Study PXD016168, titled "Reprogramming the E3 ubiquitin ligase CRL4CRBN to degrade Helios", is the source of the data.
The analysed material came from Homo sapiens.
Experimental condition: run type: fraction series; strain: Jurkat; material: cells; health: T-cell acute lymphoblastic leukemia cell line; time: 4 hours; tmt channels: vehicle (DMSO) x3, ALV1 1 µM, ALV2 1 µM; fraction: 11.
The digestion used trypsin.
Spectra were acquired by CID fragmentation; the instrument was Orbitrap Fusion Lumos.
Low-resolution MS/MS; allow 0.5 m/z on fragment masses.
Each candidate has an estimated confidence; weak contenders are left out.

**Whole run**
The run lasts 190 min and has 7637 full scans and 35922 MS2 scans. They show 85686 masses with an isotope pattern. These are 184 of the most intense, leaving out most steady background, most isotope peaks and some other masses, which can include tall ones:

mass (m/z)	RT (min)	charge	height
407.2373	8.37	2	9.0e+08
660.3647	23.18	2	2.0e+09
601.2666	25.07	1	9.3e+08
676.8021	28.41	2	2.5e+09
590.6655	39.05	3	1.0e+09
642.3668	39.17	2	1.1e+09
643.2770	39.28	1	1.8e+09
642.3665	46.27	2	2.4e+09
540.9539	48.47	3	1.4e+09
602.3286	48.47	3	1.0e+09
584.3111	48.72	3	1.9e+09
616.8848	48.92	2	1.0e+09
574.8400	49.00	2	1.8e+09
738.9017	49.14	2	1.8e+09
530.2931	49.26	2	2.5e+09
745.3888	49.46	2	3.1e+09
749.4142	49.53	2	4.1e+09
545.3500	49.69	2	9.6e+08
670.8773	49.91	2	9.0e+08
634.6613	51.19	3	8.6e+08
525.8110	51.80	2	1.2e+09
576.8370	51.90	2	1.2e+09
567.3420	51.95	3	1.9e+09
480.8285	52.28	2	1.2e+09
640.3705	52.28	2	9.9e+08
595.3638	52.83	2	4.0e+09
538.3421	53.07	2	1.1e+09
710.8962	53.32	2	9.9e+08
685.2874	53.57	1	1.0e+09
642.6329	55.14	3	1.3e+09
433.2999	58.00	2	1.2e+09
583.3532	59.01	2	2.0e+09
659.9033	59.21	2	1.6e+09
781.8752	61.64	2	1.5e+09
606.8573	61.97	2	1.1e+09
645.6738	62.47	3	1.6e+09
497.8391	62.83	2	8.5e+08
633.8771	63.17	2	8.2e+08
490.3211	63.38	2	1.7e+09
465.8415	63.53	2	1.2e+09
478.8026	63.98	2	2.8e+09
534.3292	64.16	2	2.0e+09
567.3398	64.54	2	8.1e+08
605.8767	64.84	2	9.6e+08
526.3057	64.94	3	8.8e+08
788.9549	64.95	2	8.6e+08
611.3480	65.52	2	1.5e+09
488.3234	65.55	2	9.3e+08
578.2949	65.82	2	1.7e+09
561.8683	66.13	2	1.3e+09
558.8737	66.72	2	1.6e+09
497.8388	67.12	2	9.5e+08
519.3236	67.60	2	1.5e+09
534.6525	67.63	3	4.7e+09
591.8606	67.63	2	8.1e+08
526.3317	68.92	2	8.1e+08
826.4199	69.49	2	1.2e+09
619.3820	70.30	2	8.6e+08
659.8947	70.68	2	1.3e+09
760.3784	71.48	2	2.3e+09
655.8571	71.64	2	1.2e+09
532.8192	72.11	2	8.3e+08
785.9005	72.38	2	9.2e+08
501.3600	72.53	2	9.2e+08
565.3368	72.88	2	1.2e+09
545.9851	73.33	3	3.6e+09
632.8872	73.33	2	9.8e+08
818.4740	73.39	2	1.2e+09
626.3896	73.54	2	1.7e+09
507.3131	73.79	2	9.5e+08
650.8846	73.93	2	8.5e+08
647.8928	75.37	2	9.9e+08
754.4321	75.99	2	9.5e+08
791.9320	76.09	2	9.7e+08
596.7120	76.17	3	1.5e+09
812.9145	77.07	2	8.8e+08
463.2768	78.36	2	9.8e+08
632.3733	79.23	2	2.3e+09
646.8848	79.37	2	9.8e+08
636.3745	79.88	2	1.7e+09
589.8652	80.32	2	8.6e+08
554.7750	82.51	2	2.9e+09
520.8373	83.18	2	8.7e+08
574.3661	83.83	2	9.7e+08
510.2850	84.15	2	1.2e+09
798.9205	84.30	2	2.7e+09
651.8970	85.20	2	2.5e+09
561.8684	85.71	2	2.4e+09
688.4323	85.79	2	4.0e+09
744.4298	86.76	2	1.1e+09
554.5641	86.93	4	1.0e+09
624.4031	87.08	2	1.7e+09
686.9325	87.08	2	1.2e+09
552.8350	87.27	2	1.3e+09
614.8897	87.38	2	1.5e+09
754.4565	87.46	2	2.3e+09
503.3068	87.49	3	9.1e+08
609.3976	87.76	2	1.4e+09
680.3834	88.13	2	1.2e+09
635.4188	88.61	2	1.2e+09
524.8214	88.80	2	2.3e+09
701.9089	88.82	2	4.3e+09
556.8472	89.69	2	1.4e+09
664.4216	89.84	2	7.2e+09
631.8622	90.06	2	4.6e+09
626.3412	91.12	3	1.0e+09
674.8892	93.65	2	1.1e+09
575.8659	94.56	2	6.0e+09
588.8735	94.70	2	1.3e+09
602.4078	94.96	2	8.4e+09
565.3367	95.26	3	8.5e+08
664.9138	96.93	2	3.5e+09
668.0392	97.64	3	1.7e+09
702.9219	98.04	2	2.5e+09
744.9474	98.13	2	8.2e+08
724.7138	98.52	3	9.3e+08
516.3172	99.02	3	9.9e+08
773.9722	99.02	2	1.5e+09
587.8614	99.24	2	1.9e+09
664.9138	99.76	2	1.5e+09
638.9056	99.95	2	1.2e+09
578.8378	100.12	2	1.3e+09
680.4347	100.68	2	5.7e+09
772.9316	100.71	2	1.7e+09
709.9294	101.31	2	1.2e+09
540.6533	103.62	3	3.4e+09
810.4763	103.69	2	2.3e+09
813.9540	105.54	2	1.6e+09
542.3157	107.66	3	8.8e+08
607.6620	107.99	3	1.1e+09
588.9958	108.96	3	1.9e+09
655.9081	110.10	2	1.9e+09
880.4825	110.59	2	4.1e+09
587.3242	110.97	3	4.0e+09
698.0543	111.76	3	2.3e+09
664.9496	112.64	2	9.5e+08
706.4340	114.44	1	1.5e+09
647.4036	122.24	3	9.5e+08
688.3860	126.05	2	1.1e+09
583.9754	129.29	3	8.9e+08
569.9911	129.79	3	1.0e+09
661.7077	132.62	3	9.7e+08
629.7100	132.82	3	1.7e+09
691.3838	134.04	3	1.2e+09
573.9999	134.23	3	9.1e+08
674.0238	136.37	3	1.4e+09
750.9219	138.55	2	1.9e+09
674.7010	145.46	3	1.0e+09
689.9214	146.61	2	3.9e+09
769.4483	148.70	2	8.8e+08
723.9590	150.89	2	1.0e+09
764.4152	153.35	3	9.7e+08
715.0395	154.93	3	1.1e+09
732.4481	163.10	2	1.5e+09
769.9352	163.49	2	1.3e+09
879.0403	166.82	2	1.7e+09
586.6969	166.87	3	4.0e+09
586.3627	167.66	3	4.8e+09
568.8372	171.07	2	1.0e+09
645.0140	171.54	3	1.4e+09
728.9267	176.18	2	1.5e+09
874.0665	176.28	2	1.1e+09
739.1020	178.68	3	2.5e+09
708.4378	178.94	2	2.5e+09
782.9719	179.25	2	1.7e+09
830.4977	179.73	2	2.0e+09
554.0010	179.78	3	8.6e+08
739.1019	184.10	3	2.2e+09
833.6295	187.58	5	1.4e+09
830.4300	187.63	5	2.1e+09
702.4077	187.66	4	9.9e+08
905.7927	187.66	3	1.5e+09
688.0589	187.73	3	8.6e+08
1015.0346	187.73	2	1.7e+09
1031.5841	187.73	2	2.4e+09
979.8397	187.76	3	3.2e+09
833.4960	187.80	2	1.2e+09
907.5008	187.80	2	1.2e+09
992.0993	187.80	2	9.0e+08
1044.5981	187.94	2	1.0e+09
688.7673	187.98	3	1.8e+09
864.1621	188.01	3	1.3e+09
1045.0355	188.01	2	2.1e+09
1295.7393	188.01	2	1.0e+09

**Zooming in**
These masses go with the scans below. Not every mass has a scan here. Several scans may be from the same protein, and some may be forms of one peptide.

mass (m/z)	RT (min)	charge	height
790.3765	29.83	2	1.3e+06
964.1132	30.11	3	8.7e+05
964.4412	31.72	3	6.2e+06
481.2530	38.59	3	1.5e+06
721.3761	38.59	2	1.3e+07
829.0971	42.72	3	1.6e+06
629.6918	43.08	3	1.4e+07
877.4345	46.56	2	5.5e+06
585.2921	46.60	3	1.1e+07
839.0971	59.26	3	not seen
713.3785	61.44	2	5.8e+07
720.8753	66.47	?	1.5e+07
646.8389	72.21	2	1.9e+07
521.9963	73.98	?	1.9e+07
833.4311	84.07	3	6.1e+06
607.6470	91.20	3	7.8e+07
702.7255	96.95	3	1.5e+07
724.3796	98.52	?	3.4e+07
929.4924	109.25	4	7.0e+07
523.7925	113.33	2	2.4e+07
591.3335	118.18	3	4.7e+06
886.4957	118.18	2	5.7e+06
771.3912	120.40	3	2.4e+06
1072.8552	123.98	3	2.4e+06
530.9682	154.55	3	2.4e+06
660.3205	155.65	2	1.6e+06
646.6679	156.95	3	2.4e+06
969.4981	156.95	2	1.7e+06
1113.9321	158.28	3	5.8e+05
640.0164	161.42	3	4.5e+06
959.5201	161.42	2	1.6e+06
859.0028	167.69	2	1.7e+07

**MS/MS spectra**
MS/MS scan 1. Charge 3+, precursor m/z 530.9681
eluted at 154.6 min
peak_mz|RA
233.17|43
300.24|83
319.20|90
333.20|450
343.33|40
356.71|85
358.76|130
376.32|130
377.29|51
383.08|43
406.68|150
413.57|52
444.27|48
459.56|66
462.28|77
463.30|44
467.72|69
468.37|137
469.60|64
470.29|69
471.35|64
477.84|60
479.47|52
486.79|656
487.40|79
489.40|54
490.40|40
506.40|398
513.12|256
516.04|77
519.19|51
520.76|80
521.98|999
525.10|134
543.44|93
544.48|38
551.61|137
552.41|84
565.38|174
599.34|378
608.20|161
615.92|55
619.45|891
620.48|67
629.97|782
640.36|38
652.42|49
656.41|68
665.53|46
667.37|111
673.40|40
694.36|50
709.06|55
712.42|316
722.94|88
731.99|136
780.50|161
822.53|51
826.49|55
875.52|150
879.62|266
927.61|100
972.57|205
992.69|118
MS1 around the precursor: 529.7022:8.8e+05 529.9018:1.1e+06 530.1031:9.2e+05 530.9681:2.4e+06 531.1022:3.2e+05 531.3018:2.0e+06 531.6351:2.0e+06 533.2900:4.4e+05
Peak labels: 358.76: y4(2+); 376.32: y1; 486.79: y6(2+) or b6(2+); 506.40: b2; 525.10: prec-18(3+); 543.44: y7(2+); 551.61: b7(2+); 599.34: b8-18(2+); 619.45: y3 or b3; 826.49: y5-18; 875.52: b5; 972.57: y6 or b6
Possible sequences:
1) [TMT6plex]-EFIQQPENK[TMT6plex]: high

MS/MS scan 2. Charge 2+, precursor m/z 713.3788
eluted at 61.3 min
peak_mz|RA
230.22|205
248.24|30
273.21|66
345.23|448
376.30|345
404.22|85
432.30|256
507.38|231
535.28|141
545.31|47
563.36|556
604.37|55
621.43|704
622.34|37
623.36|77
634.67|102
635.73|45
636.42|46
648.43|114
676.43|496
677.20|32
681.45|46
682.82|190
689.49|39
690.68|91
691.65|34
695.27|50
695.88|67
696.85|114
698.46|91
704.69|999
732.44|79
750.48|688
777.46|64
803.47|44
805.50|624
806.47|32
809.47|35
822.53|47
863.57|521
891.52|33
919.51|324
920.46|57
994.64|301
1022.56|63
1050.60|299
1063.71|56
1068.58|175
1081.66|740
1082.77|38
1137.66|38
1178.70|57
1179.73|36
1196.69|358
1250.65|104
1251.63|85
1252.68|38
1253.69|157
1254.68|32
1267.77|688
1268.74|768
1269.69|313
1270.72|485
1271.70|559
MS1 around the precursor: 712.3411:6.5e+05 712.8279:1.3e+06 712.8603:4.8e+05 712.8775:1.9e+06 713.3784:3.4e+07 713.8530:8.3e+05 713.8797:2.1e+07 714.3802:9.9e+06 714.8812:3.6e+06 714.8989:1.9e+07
Peak labels: 345.23: b1; 376.30: y1; 404.22: a2; 432.30: b2; 507.38: y2; 535.28: a3; 545.31: b3-18; 563.36: b3; 604.37: y3-17; 621.43: y3; 622.34: y3 isotope; 648.43: a4; 676.43: b4; 704.69: prec-18(2+); 732.44: y4-18; 750.48: y4; 777.46: a5; 805.50: b5; 806.47: b5 isotope; 863.57: y5; 891.52: a6; 919.51: b6; 920.46: b6 isotope; 994.64: y6; 1022.56: a7; 1050.60: b7; 1063.71: y7-18; 1081.66: y7; 1082.77: y7 isotope
Possible sequences:
1) [TMT6plex]-DSMIENMK[TMT6plex]: high

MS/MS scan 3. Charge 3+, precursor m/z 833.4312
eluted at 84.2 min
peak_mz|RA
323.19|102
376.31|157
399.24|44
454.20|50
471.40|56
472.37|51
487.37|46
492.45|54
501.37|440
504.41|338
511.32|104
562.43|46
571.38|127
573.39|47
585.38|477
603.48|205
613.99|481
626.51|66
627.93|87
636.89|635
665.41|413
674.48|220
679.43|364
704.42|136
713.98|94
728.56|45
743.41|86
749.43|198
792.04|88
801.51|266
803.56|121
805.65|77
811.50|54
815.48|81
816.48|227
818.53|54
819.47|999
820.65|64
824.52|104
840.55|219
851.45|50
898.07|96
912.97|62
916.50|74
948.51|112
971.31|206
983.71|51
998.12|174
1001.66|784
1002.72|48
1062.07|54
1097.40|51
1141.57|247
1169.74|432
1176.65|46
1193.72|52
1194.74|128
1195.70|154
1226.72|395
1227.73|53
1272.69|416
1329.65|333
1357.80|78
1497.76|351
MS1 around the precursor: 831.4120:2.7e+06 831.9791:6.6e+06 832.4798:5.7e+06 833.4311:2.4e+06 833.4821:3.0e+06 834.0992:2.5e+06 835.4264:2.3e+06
Peak labels: 376.31: y1; 487.37: y2-17; 501.37: y7(2+); 504.41: y2; 571.38: b9(2+); 573.39: b4; 585.38: y9(2+) or y3-18; 603.48: y3; 613.99: y10(2+); 627.93: b10-18(2+); 636.89: b10(2+); 665.41: b11(2+); 674.48: y4; 679.43: y11(2+); 704.42: b5; 713.98: b12(2+); 743.41: y12(2+); 749.43: b13(2+); 792.04: y13(2+); 801.51: b6-18; 803.56: y5; 819.47: b6; 820.65: b6 isotope; 840.55: y14(2+); 898.07: y15(2+); 912.97: b16(2+); 916.50: b7; 948.51: b17(2+); 983.71: y7-18; 998.12: b18(2+); 1001.66: y7; 1002.72: y7 isotope; 1062.07: b19(2+); 1141.57: b9; 1169.74: y9; 1226.72: y10; 1227.73: y10 isotope; 1272.69: b10; 1329.65: b11; 1357.80: y11; 1497.76: b13
Possible sequences:
1) [TMT6plex]-GSAQMDPPQMGPAPTEAVQK[TMT6plex]: high

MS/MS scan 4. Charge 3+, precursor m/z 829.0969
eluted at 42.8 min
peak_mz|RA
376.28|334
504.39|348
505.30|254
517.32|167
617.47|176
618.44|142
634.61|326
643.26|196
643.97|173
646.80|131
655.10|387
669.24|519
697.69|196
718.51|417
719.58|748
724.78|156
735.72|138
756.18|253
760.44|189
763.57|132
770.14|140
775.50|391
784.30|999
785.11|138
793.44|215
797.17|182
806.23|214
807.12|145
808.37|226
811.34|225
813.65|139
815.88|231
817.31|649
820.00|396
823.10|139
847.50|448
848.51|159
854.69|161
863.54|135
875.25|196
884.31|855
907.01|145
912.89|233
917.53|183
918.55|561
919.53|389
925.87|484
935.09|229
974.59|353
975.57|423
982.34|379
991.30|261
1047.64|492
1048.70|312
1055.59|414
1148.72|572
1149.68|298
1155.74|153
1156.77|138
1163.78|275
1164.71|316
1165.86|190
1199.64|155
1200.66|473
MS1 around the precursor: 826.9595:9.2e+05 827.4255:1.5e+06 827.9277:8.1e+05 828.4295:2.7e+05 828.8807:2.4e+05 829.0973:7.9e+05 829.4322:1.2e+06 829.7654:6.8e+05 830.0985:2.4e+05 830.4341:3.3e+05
Peak labels: 376.28: y1; 504.39: y2; 517.32: b3; 617.47: y3; 669.24: b12(2+); 718.51: y4; 756.18: y11(2+); 760.44: b6; 784.30: b14(2+) or y12(2+); 820.00: y13(2+) or b15(2+); 847.50: b7 or y5; 854.69: y14-18(2+); 863.54: y14(2+); 884.31: b16(2+); 918.55: b8 or y6; 935.09: b17(2+); 975.57: b9; 1047.64: y7; 1048.70: y7 isotope; 1055.59: b19(2+); 1148.72: y8; 1149.68: y8 isotope; 1200.66: b11
Possible sequences:
1) [TMT6plex]-GVMGGQ[Deamidated]SAGPQHTEAETIQK[TMT6plex]: medium
2) [TMT6plex]-GVMGGQSAGPQ[Deamidated]HTEAETIQK[TMT6plex]: very low
These differ only in where the modification sits.

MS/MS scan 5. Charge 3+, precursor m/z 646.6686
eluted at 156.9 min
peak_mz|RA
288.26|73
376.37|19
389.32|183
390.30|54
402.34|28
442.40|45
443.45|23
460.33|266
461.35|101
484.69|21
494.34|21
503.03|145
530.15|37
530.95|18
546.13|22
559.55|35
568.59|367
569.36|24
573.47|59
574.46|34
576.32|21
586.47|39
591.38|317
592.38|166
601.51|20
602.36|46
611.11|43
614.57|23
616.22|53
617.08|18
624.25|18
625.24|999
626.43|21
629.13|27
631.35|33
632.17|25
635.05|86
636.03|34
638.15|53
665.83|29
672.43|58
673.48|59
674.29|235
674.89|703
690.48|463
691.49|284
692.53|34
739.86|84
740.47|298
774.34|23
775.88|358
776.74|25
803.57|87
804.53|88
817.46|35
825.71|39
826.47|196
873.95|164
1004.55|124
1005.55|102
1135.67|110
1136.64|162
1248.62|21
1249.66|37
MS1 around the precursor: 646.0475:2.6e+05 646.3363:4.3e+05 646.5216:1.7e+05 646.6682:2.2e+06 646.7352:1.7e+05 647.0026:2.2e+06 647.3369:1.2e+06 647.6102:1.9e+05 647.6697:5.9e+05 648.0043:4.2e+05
Peak labels: 288.26: y2; 389.32: y3; 390.30: y3 isotope; 402.34: y7(2+); 442.40: y4-18; 460.33: y4; 461.35: y4 isotope; 503.03: b7(2+); 568.59: b8(2+); 573.47: y5-18; 586.47: b3; 591.38: y5; 625.24: b9(2+); 672.43: y6-18; 674.29: b10(2+); 690.48: y6; 739.86: b11(2+); 774.34: b5; 803.57: y7; 1004.55: b7; 1135.67: b8; 1248.62: b9
Possible sequences:
1) [TMT6plex]-VEQSTDDMIVMATLR: high

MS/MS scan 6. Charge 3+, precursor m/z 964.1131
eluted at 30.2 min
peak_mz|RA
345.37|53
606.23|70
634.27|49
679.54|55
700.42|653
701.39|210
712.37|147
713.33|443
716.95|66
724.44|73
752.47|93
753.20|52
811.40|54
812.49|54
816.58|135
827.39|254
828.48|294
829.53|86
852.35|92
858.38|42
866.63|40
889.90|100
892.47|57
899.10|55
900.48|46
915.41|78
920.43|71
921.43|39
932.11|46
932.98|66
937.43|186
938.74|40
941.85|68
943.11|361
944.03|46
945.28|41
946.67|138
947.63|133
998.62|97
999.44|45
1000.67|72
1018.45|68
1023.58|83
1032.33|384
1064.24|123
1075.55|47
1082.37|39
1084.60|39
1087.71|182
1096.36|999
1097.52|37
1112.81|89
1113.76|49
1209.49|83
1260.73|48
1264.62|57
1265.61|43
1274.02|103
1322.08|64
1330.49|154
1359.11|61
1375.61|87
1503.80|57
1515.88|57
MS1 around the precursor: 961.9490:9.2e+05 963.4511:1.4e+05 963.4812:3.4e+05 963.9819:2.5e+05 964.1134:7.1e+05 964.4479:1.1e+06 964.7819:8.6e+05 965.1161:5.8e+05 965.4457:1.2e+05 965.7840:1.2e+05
Peak labels: 700.42: y6; 701.39: y6 isotope; 716.95: b11(2+); 724.44: b4; 752.47: b12(2+); 816.58: b13(2+); 828.48: y7; 829.53: y7 isotope; 852.35: b5; 866.63: y16(2+); 889.90: b14(2+); 892.47: b6-17; 998.62: y9; 999.44: y9 isotope; 1032.33: b17(2+); 1096.36: b18(2+); 1112.81: y10; 1113.76: y10 isotope; 1209.49: b20(2+); 1274.02: y23(2+) or b21(2+); 1330.49: b22(2+); 1375.61: b10; 1503.80: b12; 1515.88: y14
Possible sequences:
1) [TMT6plex]-DNQHQGSYSEGAQM[Oxidation]NGIQPEEIGR: high

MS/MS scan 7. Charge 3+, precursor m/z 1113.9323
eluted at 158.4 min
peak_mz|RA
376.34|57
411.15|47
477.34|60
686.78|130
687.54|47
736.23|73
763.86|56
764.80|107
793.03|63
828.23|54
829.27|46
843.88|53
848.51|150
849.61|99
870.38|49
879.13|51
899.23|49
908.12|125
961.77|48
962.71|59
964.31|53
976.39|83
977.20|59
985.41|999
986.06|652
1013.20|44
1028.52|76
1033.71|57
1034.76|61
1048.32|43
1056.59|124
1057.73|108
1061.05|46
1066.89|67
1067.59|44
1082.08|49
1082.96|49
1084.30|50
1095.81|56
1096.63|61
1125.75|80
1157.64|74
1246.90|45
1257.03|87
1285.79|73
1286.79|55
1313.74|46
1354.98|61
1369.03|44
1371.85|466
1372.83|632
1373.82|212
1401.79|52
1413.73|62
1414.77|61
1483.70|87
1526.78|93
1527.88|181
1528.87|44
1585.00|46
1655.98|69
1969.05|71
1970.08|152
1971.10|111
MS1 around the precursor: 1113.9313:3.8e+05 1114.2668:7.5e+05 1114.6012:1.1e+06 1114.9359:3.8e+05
Peak labels: 376.34: y1; 477.34: y2; 686.78: y10(2+); 848.51: y5; 849.61: y5 isotope; 879.13: y14(2+); 964.31: y16(2+); 985.41: b18(2+); 1033.71: b19(2+); 1056.59: b9; 1157.64: b10; 1246.90: b23(2+); 1285.79: b11; 1286.79: b11 isotope; 1371.85: y10; 1413.73: b12; 1414.77: b12 isotope; 1526.78: b13; 1585.00: y12; 1969.05: b18
Possible sequences:
1) [TMT6plex]-VQDGEAGGITQQIGATNVPLEAINEQTK[TMT6plex]: high

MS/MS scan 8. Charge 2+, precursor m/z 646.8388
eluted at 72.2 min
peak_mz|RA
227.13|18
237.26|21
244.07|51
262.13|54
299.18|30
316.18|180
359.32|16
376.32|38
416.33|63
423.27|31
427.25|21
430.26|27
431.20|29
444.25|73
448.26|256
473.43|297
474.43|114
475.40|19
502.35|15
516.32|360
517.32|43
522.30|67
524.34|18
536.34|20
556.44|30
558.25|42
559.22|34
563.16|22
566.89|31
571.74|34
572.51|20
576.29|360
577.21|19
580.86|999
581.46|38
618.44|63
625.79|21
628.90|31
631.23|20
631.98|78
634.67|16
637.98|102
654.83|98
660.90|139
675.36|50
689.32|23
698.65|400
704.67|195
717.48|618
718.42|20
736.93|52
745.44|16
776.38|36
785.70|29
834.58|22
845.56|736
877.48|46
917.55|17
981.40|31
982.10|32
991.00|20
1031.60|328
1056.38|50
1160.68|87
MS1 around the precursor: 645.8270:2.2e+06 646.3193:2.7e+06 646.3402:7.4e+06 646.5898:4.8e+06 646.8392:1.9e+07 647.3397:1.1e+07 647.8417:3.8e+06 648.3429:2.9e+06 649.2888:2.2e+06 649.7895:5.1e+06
Peak labels: 244.07: y2-18; 262.13: y2; 416.33: b2; 430.26: y3-18; 431.20: y3-17; 448.26: y3; 558.25: y4-18; 576.29: y4; 577.21: y4 isotope; 618.44: b4; 637.98: prec-18(2+); 675.36: y5; 717.48: b5; 718.42: b5 isotope; 776.38: y6; 845.56: b6; 877.48: y7; 1031.60: b7; 1160.68: b8
Possible sequences:
1) [TMT6plex]-SVTTVQWEN: high

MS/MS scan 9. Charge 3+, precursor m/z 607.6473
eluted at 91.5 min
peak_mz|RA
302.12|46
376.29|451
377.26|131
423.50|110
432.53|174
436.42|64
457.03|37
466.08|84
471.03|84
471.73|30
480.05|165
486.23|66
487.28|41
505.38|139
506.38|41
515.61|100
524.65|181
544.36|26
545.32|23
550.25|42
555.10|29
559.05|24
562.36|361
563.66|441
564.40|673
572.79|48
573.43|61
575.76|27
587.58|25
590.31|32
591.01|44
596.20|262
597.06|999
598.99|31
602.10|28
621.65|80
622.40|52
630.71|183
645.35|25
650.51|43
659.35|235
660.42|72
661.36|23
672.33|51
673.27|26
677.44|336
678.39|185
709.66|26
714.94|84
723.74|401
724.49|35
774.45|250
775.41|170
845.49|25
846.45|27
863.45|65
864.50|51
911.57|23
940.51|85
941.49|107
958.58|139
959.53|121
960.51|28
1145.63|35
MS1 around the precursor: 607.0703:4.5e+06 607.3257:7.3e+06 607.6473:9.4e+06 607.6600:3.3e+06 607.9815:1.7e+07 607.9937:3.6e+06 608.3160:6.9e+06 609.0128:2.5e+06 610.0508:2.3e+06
Peak labels: 376.29: y1; 377.26: y1 isotope; 432.53: y5(2+); 436.42: b6(2+); 471.03: b7-18(2+); 480.05: b7(2+); 505.38: y2; 506.38: y2 isotope; 524.65: y7(2+); 544.36: y3-18; 562.36: y3; 677.44: y4; 678.39: y4 isotope; 723.74: b11(2+); 774.45: b5; 845.49: y5-18; 846.45: y5-17; 863.45: y5; 940.51: b7-18; 941.49: b7-17; 958.58: b7
Possible sequences:
1) [TMT6plex]-IMADNPSWDGEK[TMT6plex]: high

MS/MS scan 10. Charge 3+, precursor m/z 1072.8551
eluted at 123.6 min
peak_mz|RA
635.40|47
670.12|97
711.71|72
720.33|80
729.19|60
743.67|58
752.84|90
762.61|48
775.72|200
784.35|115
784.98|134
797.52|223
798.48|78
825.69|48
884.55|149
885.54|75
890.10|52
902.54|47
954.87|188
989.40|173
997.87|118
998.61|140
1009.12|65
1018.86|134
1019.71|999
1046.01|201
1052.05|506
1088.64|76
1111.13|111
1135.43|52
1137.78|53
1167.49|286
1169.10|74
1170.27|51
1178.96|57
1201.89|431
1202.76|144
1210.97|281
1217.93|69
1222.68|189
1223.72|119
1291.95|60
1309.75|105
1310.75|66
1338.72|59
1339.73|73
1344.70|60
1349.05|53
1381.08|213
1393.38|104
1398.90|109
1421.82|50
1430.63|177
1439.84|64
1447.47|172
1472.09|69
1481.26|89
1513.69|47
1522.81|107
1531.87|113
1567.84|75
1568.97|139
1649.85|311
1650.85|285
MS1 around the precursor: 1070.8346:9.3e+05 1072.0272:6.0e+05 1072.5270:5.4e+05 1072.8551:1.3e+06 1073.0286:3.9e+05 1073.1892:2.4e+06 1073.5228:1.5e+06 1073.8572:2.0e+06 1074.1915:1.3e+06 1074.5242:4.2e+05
Peak labels: 635.40: b3; 670.12: b9(2+); 720.33: y13(2+) or b10(2+); 797.52: y7; 798.48: y7 isotope; 825.69: y15(2+); 884.55: y8; 885.54: y8 isotope; 902.54: b6; 954.87: b14(2+); 1088.64: b7; 1167.49: b18(2+); 1201.89: b19-18(2+) or b8; 1210.97: b19(2+); 1222.68: y11; 1223.72: y11 isotope; 1291.95: y23(2+); 1309.75: y12; 1338.72: b9; 1381.08: b22(2+); 1430.63: b23(2+); 1439.84: b10; 1567.84: b11; 1649.85: y15; 1650.85: y15 isotope
Possible sequences:
1) [TMT6plex]-EM[Oxidation]EPLGWIHTQPNESPQLSPQDVTTH: high

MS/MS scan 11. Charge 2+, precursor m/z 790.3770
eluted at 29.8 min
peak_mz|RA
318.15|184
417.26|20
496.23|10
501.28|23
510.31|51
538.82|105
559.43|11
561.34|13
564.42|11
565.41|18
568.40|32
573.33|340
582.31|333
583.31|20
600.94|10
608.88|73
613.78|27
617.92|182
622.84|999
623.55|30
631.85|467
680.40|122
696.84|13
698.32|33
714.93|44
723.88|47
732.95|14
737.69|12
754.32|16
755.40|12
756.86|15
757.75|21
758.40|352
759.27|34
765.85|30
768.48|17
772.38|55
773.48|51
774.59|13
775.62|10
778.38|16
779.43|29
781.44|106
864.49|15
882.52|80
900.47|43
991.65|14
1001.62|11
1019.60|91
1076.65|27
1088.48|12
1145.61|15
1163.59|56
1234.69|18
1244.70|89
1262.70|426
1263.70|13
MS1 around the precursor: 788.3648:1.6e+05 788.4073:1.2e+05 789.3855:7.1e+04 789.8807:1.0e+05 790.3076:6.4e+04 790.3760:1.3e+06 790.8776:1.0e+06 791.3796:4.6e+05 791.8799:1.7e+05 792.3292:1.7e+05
Peak labels: 318.15: y3; 417.26: y4; 510.31: b7(2+); 538.82: b8(2+); 573.33: b9-18(2+); 582.31: b9(2+); 622.84: b10-18(2+); 631.85: b10(2+); 680.40: b4; 698.32: y7; 723.88: b12(2+); 882.52: b6; 900.47: y9; 1019.60: b7; 1076.65: b8; 1163.59: b9; 1244.70: b10-18; 1262.70: b10; 1263.70: b10 isotope
Possible sequences:
1) [TMT6plex]-TFSDTTHGSVPSD: high

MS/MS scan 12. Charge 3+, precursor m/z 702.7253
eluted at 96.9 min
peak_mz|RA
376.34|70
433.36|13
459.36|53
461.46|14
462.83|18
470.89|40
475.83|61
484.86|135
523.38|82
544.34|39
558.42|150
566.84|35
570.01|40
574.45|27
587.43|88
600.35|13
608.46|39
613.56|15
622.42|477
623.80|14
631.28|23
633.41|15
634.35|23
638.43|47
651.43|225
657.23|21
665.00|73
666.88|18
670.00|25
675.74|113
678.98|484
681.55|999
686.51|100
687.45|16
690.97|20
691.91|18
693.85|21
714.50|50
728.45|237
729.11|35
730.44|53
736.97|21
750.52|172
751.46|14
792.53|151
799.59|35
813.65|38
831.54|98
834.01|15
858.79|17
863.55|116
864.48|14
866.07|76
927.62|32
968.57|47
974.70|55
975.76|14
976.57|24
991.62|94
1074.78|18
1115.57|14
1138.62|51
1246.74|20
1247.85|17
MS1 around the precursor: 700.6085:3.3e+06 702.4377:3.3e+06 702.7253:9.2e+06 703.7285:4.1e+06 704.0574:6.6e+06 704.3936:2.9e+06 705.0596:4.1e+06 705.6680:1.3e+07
Peak labels: 376.34: y1; 475.83: b7-18(2+); 484.86: b7(2+); 523.38: y2; 558.42: b8(2+); 570.01: y7(2+); 574.45: b3; 622.42: b9(2+); 631.28: b4; 634.35: y3-17; 638.43: y8(2+); 651.43: y3; 670.00: b10-18(2+); 678.98: b10(2+); 728.45: b11(2+); 730.44: b5; 750.52: y4; 751.46: y4 isotope; 792.53: b12(2+); 831.54: b6; 863.55: y5; 864.48: y5 isotope; 866.07: b13(2+); 968.57: b7; 974.70: y6-17; 975.76: y6-17 isotope; 991.62: y6; 1138.62: y7
Possible sequences:
1) [TMT6plex]-C[Carbamidomethyl]AIGVTHFQLVQM[Oxidation]K[TMT6plex]: high

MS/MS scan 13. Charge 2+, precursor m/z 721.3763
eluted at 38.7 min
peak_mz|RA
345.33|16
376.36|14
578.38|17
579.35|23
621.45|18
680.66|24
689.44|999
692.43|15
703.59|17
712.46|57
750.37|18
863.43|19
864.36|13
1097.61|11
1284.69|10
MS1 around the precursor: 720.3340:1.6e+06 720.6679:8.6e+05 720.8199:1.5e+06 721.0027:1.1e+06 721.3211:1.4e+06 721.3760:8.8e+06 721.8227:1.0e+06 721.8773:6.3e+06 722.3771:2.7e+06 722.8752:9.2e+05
Compared with scan 2, this peptide measures about 16.00 Da heavier. The peaks in common include scan 2's y1 and y3. Shifted by that mass: that scan's b3 to 579.35, b4 to 692.43.
Peak labels: 376.36: y1; 579.35: b3; 621.45: y3; 692.43: b4; 712.46: prec-18(2+)
Possible sequences:
1) [TMT6plex]-DSM[Oxidation]IENMK[TMT6plex]: fairly high

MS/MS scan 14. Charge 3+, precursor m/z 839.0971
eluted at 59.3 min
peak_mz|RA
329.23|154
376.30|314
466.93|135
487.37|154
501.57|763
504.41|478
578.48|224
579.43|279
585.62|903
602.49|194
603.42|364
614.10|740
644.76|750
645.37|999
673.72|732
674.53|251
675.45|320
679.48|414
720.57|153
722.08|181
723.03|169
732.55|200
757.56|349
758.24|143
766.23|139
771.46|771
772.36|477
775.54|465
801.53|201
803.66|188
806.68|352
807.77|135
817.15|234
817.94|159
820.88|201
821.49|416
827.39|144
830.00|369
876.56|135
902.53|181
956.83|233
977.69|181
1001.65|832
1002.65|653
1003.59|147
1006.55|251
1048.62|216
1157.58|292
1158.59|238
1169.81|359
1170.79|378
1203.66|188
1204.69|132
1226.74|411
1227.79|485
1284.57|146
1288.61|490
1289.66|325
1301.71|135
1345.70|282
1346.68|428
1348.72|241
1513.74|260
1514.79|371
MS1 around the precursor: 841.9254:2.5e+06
Peak labels: 376.30: y1; 466.93: b7(2+); 487.37: y2-17; 501.57: y7(2+); 504.41: y2; 579.43: b9(2+); 585.62: y9(2+); 603.42: y3; 614.10: y10(2+); 644.76: b10(2+); 673.72: b11(2+); 674.53: y4; 679.48: y11(2+); 722.08: b12(2+); 757.56: b13(2+); 803.66: y5; 956.83: b17(2+); 1001.65: y7; 1002.65: y7 isotope; 1157.58: b9; 1158.59: b9 isotope; 1169.81: y9; 1226.74: y10; 1288.61: b10; 1289.66: b10 isotope; 1345.70: b11; 1513.74: b13
Possible sequences:
1) [TMT6plex]-GSAQM[Oxidation]DPPQMGPAPTEAVQK[TMT6plex] isolated at M+1: high

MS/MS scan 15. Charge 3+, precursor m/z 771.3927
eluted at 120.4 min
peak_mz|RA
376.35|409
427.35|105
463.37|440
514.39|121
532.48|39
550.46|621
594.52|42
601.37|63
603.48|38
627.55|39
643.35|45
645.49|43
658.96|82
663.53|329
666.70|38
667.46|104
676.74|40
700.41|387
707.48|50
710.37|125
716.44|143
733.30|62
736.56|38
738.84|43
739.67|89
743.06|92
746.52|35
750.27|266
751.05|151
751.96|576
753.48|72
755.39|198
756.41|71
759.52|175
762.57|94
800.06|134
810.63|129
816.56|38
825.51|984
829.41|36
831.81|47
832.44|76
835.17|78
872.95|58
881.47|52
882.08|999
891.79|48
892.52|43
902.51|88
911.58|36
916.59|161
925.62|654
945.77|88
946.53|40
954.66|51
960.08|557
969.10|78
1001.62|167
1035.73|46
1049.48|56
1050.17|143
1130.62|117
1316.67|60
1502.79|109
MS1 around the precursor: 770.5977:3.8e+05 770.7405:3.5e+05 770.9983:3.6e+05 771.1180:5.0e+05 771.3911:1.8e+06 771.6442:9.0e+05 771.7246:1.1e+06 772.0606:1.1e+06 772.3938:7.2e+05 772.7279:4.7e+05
Peak labels: 376.35: y1; 463.37: y2; 532.48: y3-18; 550.46: y3; 594.52: b9(2+); 601.37: b3; 645.49: y4-18; 658.96: b10(2+); 663.53: y4; 707.48: b11-18(2+); 716.44: b4 or b11(2+); 743.06: b12-18(2+); 751.96: b12(2+); 755.39: b5-18; 810.63: y5; 816.56: b13-18(2+); 825.51: b13(2+); 882.08: b14(2+); 902.51: b6; 916.59: b15-18(2+); 925.62: b15(2+); 960.08: b16-18(2+); 1001.62: b7; 1130.62: b8; 1316.67: b10; 1502.79: b12
Possible sequences:
1) [TMT6plex]-ELEN[Deamidated]GEVEGEDAFLSSK[TMT6plex]: fairly high

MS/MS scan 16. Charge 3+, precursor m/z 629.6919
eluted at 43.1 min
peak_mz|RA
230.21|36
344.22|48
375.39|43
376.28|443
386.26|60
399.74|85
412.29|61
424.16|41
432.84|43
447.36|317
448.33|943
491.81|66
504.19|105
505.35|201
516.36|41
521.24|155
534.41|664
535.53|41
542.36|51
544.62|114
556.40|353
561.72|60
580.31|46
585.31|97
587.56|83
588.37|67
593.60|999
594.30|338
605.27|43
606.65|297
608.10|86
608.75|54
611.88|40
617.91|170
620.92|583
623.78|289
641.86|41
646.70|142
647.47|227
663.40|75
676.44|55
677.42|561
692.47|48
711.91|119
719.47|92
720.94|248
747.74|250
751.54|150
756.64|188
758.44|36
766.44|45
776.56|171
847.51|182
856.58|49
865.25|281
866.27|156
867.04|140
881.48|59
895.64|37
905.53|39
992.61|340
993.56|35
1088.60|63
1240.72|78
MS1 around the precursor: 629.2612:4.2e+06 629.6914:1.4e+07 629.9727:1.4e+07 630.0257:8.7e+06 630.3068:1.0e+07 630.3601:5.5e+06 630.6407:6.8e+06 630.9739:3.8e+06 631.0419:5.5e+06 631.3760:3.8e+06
Peak labels: 376.28: y1; 386.26: b1; 447.36: y2; 448.33: b6(2+); 491.81: b7(2+); 516.36: y3-18; 534.41: y3; 535.53: y3 isotope; 556.40: b8(2+); 580.31: b3; 611.88: b9-18(2+); 620.92: b9(2+); 623.78: prec-18(3+); 647.47: y4; 676.44: b4-17; 677.42: b10(2+); 711.91: b11-18(2+); 720.94: b11(2+); 751.54: y12(2+); 756.64: b12(2+); 758.44: y5-18; 776.56: y5; 895.64: b6; 905.53: y6; 992.61: y7; 993.56: y7 isotope; 1240.72: b9
Possible sequences:
1) [TMT6plex]-RPPISDSEELSAK[TMT6plex]: high

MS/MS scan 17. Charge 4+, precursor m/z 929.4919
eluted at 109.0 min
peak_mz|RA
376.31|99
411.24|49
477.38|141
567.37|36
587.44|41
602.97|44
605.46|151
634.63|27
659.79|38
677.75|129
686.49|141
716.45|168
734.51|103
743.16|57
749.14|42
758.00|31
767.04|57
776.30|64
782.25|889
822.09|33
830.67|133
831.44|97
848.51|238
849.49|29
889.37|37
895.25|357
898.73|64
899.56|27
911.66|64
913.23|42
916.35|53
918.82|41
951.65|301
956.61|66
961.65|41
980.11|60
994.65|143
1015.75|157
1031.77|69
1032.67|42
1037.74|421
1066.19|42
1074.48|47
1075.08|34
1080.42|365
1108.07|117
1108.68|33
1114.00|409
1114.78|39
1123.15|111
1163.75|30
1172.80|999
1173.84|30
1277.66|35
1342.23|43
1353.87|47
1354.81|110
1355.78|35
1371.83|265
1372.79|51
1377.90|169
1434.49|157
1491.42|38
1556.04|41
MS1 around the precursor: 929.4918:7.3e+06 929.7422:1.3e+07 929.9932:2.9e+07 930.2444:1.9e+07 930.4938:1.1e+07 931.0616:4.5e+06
Against scan 7, this peptide measures about 375.16 Da heavier. Recurring here: scan 7's y1, y2, y5 and y10. Shifted by that mass, divided by the ion's charge: that scan's b18(2+) to 1172.80 (b21(2+) here), b23(2+) to 1434.49 (b26(2+) here).
Peak labels: 376.31: y1; 477.38: y2; 567.37: b8(2+); 602.97: b9(2+); 605.46: y3; 677.75: b18(3+); 686.49: b4-18 or y10(2+); 716.45: y4-18 or b12(2+); 734.51: y4; 767.04: b13(2+); 782.25: b21(3+); 848.51: y5; 849.49: y5 isotope; 895.25: b15(2+); 951.65: b16(2+); 961.65: y6; 980.11: b17(2+); 994.65: b27(3+); 1015.75: b18(2+); 1037.74: b28(3+); 1066.19: b19(2+); 1080.42: b29(3+); 1114.00: b30(3+) or b20-18(2+); 1123.15: b20(2+); 1163.75: b21-18(2+); 1172.80: b21(2+); 1277.66: b23(2+); 1342.23: b24(2+); 1353.87: y10-18; 1354.81: y10-17; 1355.78: y10-17 isotope; 1371.83: y10; 1372.79: y10 isotope; 1377.90: b25(2+); 1434.49: b26(2+); 1491.42: b27(2+)
Possible sequences:
1) [TMT6plex]-HTHVQDGEAGGITQQIGATNVPLEAINEQTK[TMT6plex]: high

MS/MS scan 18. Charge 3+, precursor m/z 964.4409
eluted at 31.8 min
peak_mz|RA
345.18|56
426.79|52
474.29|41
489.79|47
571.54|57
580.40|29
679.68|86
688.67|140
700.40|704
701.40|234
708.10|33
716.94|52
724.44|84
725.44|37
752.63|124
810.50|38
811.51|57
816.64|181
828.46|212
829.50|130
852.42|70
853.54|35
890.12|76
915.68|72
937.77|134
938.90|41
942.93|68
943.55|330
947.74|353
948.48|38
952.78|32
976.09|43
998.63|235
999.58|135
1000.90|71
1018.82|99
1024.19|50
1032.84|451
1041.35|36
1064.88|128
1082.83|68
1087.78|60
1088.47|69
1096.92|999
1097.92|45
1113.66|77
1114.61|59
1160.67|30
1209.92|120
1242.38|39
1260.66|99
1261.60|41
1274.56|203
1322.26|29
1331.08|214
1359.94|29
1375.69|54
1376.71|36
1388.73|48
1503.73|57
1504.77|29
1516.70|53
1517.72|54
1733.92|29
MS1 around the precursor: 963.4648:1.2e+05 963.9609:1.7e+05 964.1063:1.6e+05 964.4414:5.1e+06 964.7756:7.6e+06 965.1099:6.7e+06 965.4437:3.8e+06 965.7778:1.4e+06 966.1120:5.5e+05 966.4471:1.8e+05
Relative to scan 6, this peptide measures about 0.98 Da heavier. The peaks in common include that scan's b12, b12(2+), b13(2+), b14(2+), b20(2+), y6, y7 and y9.
Peak labels: 426.79: b5(2+); 474.29: y4; 580.40: b8(2+); 688.67: b10(2+); 700.40: y6; 701.40: y6 isotope; 716.94: b11(2+); 724.44: b4; 725.44: b4 isotope; 752.63: b12(2+); 810.50: y7-18; 816.64: b13(2+); 828.46: y7; 829.50: y7 isotope; 852.42: b5; 853.54: b5 isotope; 890.12: b14(2+); 947.74: b15(2+); 948.48: y17(2+); 976.09: b16(2+); 998.63: y9; 999.58: y9 isotope; 1032.84: b17(2+); 1096.92: b18(2+); 1113.66: y10; 1114.61: y10 isotope; 1209.92: b20(2+); 1260.66: y11; 1261.60: y11 isotope; 1331.08: b22(2+); 1375.69: b10; 1376.71: b10 isotope; 1388.73: y12; 1503.73: b12; 1504.77: b12 isotope; 1516.70: y14; 1517.72: y14 isotope
Possible sequences:
1) [TMT6plex]-DNQHQGSYSEGAQM[Oxidation]N[Deamidated]GIQPEEIGR: high

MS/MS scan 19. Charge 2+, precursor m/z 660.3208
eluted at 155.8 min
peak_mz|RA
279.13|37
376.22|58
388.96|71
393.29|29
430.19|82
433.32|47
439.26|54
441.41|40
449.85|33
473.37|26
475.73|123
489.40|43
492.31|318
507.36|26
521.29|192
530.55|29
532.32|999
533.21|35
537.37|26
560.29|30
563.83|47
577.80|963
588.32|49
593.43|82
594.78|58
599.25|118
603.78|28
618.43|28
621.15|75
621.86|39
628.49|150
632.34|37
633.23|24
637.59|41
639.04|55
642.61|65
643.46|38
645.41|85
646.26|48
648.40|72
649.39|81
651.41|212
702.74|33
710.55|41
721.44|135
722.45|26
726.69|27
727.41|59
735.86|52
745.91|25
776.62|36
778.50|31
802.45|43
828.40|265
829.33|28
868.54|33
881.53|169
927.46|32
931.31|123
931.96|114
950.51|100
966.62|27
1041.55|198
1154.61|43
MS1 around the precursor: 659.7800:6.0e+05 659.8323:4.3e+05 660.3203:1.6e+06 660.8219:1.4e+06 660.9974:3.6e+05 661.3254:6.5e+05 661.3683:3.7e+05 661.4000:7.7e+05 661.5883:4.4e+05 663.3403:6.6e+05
Peak labels: 279.13: y2; 393.29: b1; 439.26: y3; 492.31: b2; 593.43: b3; 599.25: y4; 632.34: b4-18; 651.41: prec-18(2+); 721.44: b5; 722.45: b5 isotope; 727.41: y6; 828.40: y7; 829.33: y7 isotope; 881.53: b6; 927.46: y8; 1041.55: b7; 1154.61: b8
Possible sequences:
1) [TMT6plex]-YVTGAC[Carbamidomethyl]C[Carbamidomethyl]LF: high

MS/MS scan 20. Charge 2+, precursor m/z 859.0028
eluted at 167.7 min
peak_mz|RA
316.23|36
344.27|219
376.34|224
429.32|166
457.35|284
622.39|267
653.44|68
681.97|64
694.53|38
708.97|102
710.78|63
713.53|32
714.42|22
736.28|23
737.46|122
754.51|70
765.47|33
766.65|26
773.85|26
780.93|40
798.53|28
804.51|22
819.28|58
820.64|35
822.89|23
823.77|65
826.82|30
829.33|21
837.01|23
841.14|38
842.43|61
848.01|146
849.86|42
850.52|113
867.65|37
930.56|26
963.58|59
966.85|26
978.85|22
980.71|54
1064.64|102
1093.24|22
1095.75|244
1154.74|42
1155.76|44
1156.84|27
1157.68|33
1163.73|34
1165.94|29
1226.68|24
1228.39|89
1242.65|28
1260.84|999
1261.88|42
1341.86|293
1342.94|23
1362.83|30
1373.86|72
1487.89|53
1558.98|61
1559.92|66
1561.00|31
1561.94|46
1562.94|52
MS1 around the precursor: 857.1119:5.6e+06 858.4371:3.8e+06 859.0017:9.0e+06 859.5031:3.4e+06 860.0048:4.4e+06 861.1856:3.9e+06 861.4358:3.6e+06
Peak labels: 316.23: a1; 344.27: b1; 376.34: y1; 429.32: a2; 457.35: b2; 622.39: y3; 653.44: b4; 737.46: y4; 754.51: b5; 850.52: y5; 867.65: b6; 980.71: b7; 1064.64: y7; 1095.75: b8; 1163.73: y8; 1226.68: b9; 1260.84: y9; 1261.88: y9 isotope; 1341.86: b10; 1342.94: b10 isotope; 1373.86: y10
Possible sequences:
1) [TMT6plex]-NIPVTLIDMDK[TMT6plex]: high

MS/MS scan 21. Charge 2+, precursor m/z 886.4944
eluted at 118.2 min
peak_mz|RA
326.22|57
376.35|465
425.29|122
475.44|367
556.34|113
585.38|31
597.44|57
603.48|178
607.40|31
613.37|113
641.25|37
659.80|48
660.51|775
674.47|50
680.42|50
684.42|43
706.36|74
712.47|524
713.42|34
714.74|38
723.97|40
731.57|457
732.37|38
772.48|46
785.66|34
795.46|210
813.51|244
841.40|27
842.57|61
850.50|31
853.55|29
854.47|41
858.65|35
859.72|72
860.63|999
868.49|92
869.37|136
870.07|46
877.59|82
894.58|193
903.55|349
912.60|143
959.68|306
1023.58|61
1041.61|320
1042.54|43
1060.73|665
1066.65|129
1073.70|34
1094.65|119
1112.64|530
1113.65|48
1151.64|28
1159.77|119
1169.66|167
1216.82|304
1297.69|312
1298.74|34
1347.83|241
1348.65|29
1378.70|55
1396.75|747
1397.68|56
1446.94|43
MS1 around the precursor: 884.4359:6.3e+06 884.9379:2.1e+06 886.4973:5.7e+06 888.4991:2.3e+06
Peak labels: 326.22: b3; 376.35: y1; 425.29: b4; 475.44: y2; 556.34: b5; 603.48: y3; 613.37: b6; 660.51: y4; 674.47: y11(2+); 684.42: a7; 712.47: b7; 713.42: b7 isotope; 723.97: y12(2+); 731.57: y5; 795.46: b8-18; 813.51: b8; 842.57: y6-18; 860.63: y6; 877.59: prec-18(2+); 894.58: b9-18; 912.60: b9; 959.68: y7; 1023.58: b10-18; 1041.61: b10; 1042.54: b10 isotope; 1060.73: y8; 1094.65: b11-18; 1112.64: b11; 1113.65: b11 isotope; 1151.64: b12-18; 1159.77: y9; 1169.66: b12; 1216.82: y10; 1297.69: b13; 1298.74: b13 isotope; 1347.83: y11; 1348.65: y11 isotope; 1378.70: b14-18; 1396.75: b14; 1397.68: b14 isotope; 1446.94: y12
Possible sequences:
1) DPIVMGVTVEAGQVK[TMT6plex]: high

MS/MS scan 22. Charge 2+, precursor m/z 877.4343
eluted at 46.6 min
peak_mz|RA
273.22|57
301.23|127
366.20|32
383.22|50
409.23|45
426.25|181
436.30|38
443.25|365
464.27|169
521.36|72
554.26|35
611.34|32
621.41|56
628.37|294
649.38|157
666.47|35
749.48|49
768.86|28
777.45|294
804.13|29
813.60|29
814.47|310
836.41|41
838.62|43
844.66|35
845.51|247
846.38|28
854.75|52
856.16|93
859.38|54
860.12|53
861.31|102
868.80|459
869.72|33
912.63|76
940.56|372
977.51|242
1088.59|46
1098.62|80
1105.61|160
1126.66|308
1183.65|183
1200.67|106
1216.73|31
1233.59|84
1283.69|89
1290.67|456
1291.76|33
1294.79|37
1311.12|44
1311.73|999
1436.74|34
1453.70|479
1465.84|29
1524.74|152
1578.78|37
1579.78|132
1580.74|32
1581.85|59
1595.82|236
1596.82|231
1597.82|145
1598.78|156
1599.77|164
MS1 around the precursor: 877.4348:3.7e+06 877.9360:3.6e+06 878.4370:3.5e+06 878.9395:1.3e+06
Peak labels: 273.22: a1; 301.23: b1; 426.25: y4-17; 436.30: a2; 443.25: y4; 464.27: b2; 521.36: b3; 554.26: y5-17; 611.34: y6-17; 621.41: a4; 628.37: y6; 649.38: b4; 749.48: a5; 777.45: b5; 814.47: y7; 868.80: prec-18(2+); 912.63: a6; 940.56: b6; 977.51: y8; 1088.59: y9-17; 1098.62: a7; 1105.61: y9; 1126.66: b7; 1183.65: b8; 1216.73: y10-17; 1233.59: y10; 1283.69: a9; 1290.67: y11; 1291.76: y11 isotope; 1294.79: b9-17; 1311.73: b9; 1436.74: y12-17; 1453.70: y12; 1465.84: b11; 1579.78: b12; 1580.74: b12 isotope
Possible sequences:
1) [TMT6plex]-AYGQQYWGQPGNR: high

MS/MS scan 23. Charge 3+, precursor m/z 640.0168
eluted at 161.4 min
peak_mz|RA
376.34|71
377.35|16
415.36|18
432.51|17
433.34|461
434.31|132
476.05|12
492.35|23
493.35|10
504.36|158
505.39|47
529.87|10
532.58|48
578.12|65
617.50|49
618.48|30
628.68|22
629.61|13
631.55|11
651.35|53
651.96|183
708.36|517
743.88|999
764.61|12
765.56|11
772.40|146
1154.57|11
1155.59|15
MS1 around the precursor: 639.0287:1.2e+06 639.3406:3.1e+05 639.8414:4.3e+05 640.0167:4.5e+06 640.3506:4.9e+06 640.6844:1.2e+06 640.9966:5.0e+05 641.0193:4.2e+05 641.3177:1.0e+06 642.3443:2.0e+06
Peak labels: 376.34: y1; 377.35: y1 isotope; 433.34: y2; 434.31: y2 isotope; 492.35: b2; 493.35: b2 isotope; 504.36: y3; 505.39: y3 isotope; 578.12: b8(2+); 617.50: y4; 651.35: b9(2+); 708.36: b10(2+); 1154.57: b8
Possible sequences:
1) [TMT6plex]-YVTGAC[Carbamidomethyl]C[Carbamidomethyl]LFLAGK[TMT6plex]: high

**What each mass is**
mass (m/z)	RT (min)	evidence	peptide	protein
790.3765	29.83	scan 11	[TMT6plex]-TFSDTTHGSVPSD	LUZP1
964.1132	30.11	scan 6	[TMT6plex]-DNQHQGSYSEGAQM[Oxidation]NGIQPEEIGR	USO1
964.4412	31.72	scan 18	[TMT6plex]-DNQHQGSYSEGAQM[Oxidation]N[Deamidated]GIQPEEIGR	USO1
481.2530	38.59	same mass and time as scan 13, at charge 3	[TMT6plex]-DSM[Oxidation]IENMK[TMT6plex]	USO1
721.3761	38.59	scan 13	[TMT6plex]-DSM[Oxidation]IENMK[TMT6plex]	USO1
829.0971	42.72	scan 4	[TMT6plex]-GVMGGQ[Deamidated]SAGPQHTEAETIQK[TMT6plex] (site uncertain)	USO1
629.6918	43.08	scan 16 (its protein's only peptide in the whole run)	[TMT6plex]-RPPISDSEELSAK[TMT6plex]	MLLT3 (rests on one peptide)
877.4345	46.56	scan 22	[TMT6plex]-AYGQQYWGQPGNR	HNRNPUL2
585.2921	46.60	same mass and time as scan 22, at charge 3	[TMT6plex]-AYGQQYWGQPGNR	HNRNPUL2
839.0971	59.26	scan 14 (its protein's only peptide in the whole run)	[TMT6plex]-GSAQM[Oxidation]DPPQMGPAPTEAVQK[TMT6plex] isolated at M+1	REST (rests on one peptide)
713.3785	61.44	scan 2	[TMT6plex]-DSMIENMK[TMT6plex]	USO1
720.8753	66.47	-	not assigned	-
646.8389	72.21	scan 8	[TMT6plex]-SVTTVQWEN	PRPF8
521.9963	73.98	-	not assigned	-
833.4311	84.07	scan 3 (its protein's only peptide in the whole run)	[TMT6plex]-GSAQMDPPQMGPAPTEAVQK[TMT6plex]	REST (rests on one peptide)
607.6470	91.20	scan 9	[TMT6plex]-IMADNPSWDGEK[TMT6plex]	PRPF8
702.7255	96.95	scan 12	[TMT6plex]-C[Carbamidomethyl]AIGVTHFQLVQM[Oxidation]K[TMT6plex]	GLG1
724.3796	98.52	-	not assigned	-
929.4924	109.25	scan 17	[TMT6plex]-HTHVQDGEAGGITQQIGATNVPLEAINEQTK[TMT6plex]	EIF5B
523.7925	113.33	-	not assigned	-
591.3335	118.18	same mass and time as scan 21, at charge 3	DPIVMGVTVEAGQVK[TMT6plex]	EIF5B
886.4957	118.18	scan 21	DPIVMGVTVEAGQVK[TMT6plex]	EIF5B
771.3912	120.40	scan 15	[TMT6plex]-ELEN[Deamidated]GEVEGEDAFLSSK[TMT6plex]	LUZP1
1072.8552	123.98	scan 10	[TMT6plex]-EM[Oxidation]EPLGWIHTQPNESPQLSPQDVTTH	PRPF8
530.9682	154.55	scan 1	[TMT6plex]-EFIQQPENK[TMT6plex]	SMG1
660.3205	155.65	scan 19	[TMT6plex]-YVTGAC[Carbamidomethyl]C[Carbamidomethyl]LF	CCNK
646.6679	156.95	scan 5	[TMT6plex]-VEQSTDDMIVMATLR	SMG1
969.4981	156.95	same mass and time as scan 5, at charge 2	[TMT6plex]-VEQSTDDMIVMATLR	SMG1
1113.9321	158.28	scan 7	[TMT6plex]-VQDGEAGGITQQIGATNVPLEAINEQTK[TMT6plex]	EIF5B
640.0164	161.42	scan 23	[TMT6plex]-YVTGAC[Carbamidomethyl]C[Carbamidomethyl]LFLAGK[TMT6plex]	CCNK
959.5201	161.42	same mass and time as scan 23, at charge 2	[TMT6plex]-YVTGAC[Carbamidomethyl]C[Carbamidomethyl]LFLAGK[TMT6plex]	CCNK
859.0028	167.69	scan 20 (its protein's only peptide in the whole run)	[TMT6plex]-NIPVTLIDMDK[TMT6plex]	GDAP2 (rests on one peptide)

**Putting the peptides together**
- Scans 1 and 5: 2 peptides of Serine/threonine-protein kinase SMG1 (SMG1, Q96Q15). These scans cover residues 174-182 and 1777-1791 of its 3661 residues.
- Scans 2, 4, 6, 13 and 18: 3 peptides of General vesicular transport factor p115 (USO1, O60763). These scans cover residues 6-25, 711-734 and 757-764 of its 962 residues.
- Scans 7, 17 and 21: 3 peptides of Eukaryotic translation initiation factor 5B (EIF5B, O60841). These scans cover residues 653-683 and 1106-1120 of its 1220 residues.
- Scans 8, 9 and 10: 3 peptides of Pre-mRNA-processing-splicing factor 8 (PRPF8, Q6P2Q9). These scans cover residues 1164-1172, 2171-2196 and 2199-2210 of its 2335 residues.
- Scans 11 and 15: 2 peptides of Leucine zipper protein 1 (LUZP1, Q86V48). These scans cover residues 352-368 and 510-522 of its 1076 residues.
- Scans 19 and 23: 2 peptides of Cyclin-K (CCNK, O75909). These scans cover residues 93-105 of its 580 residues.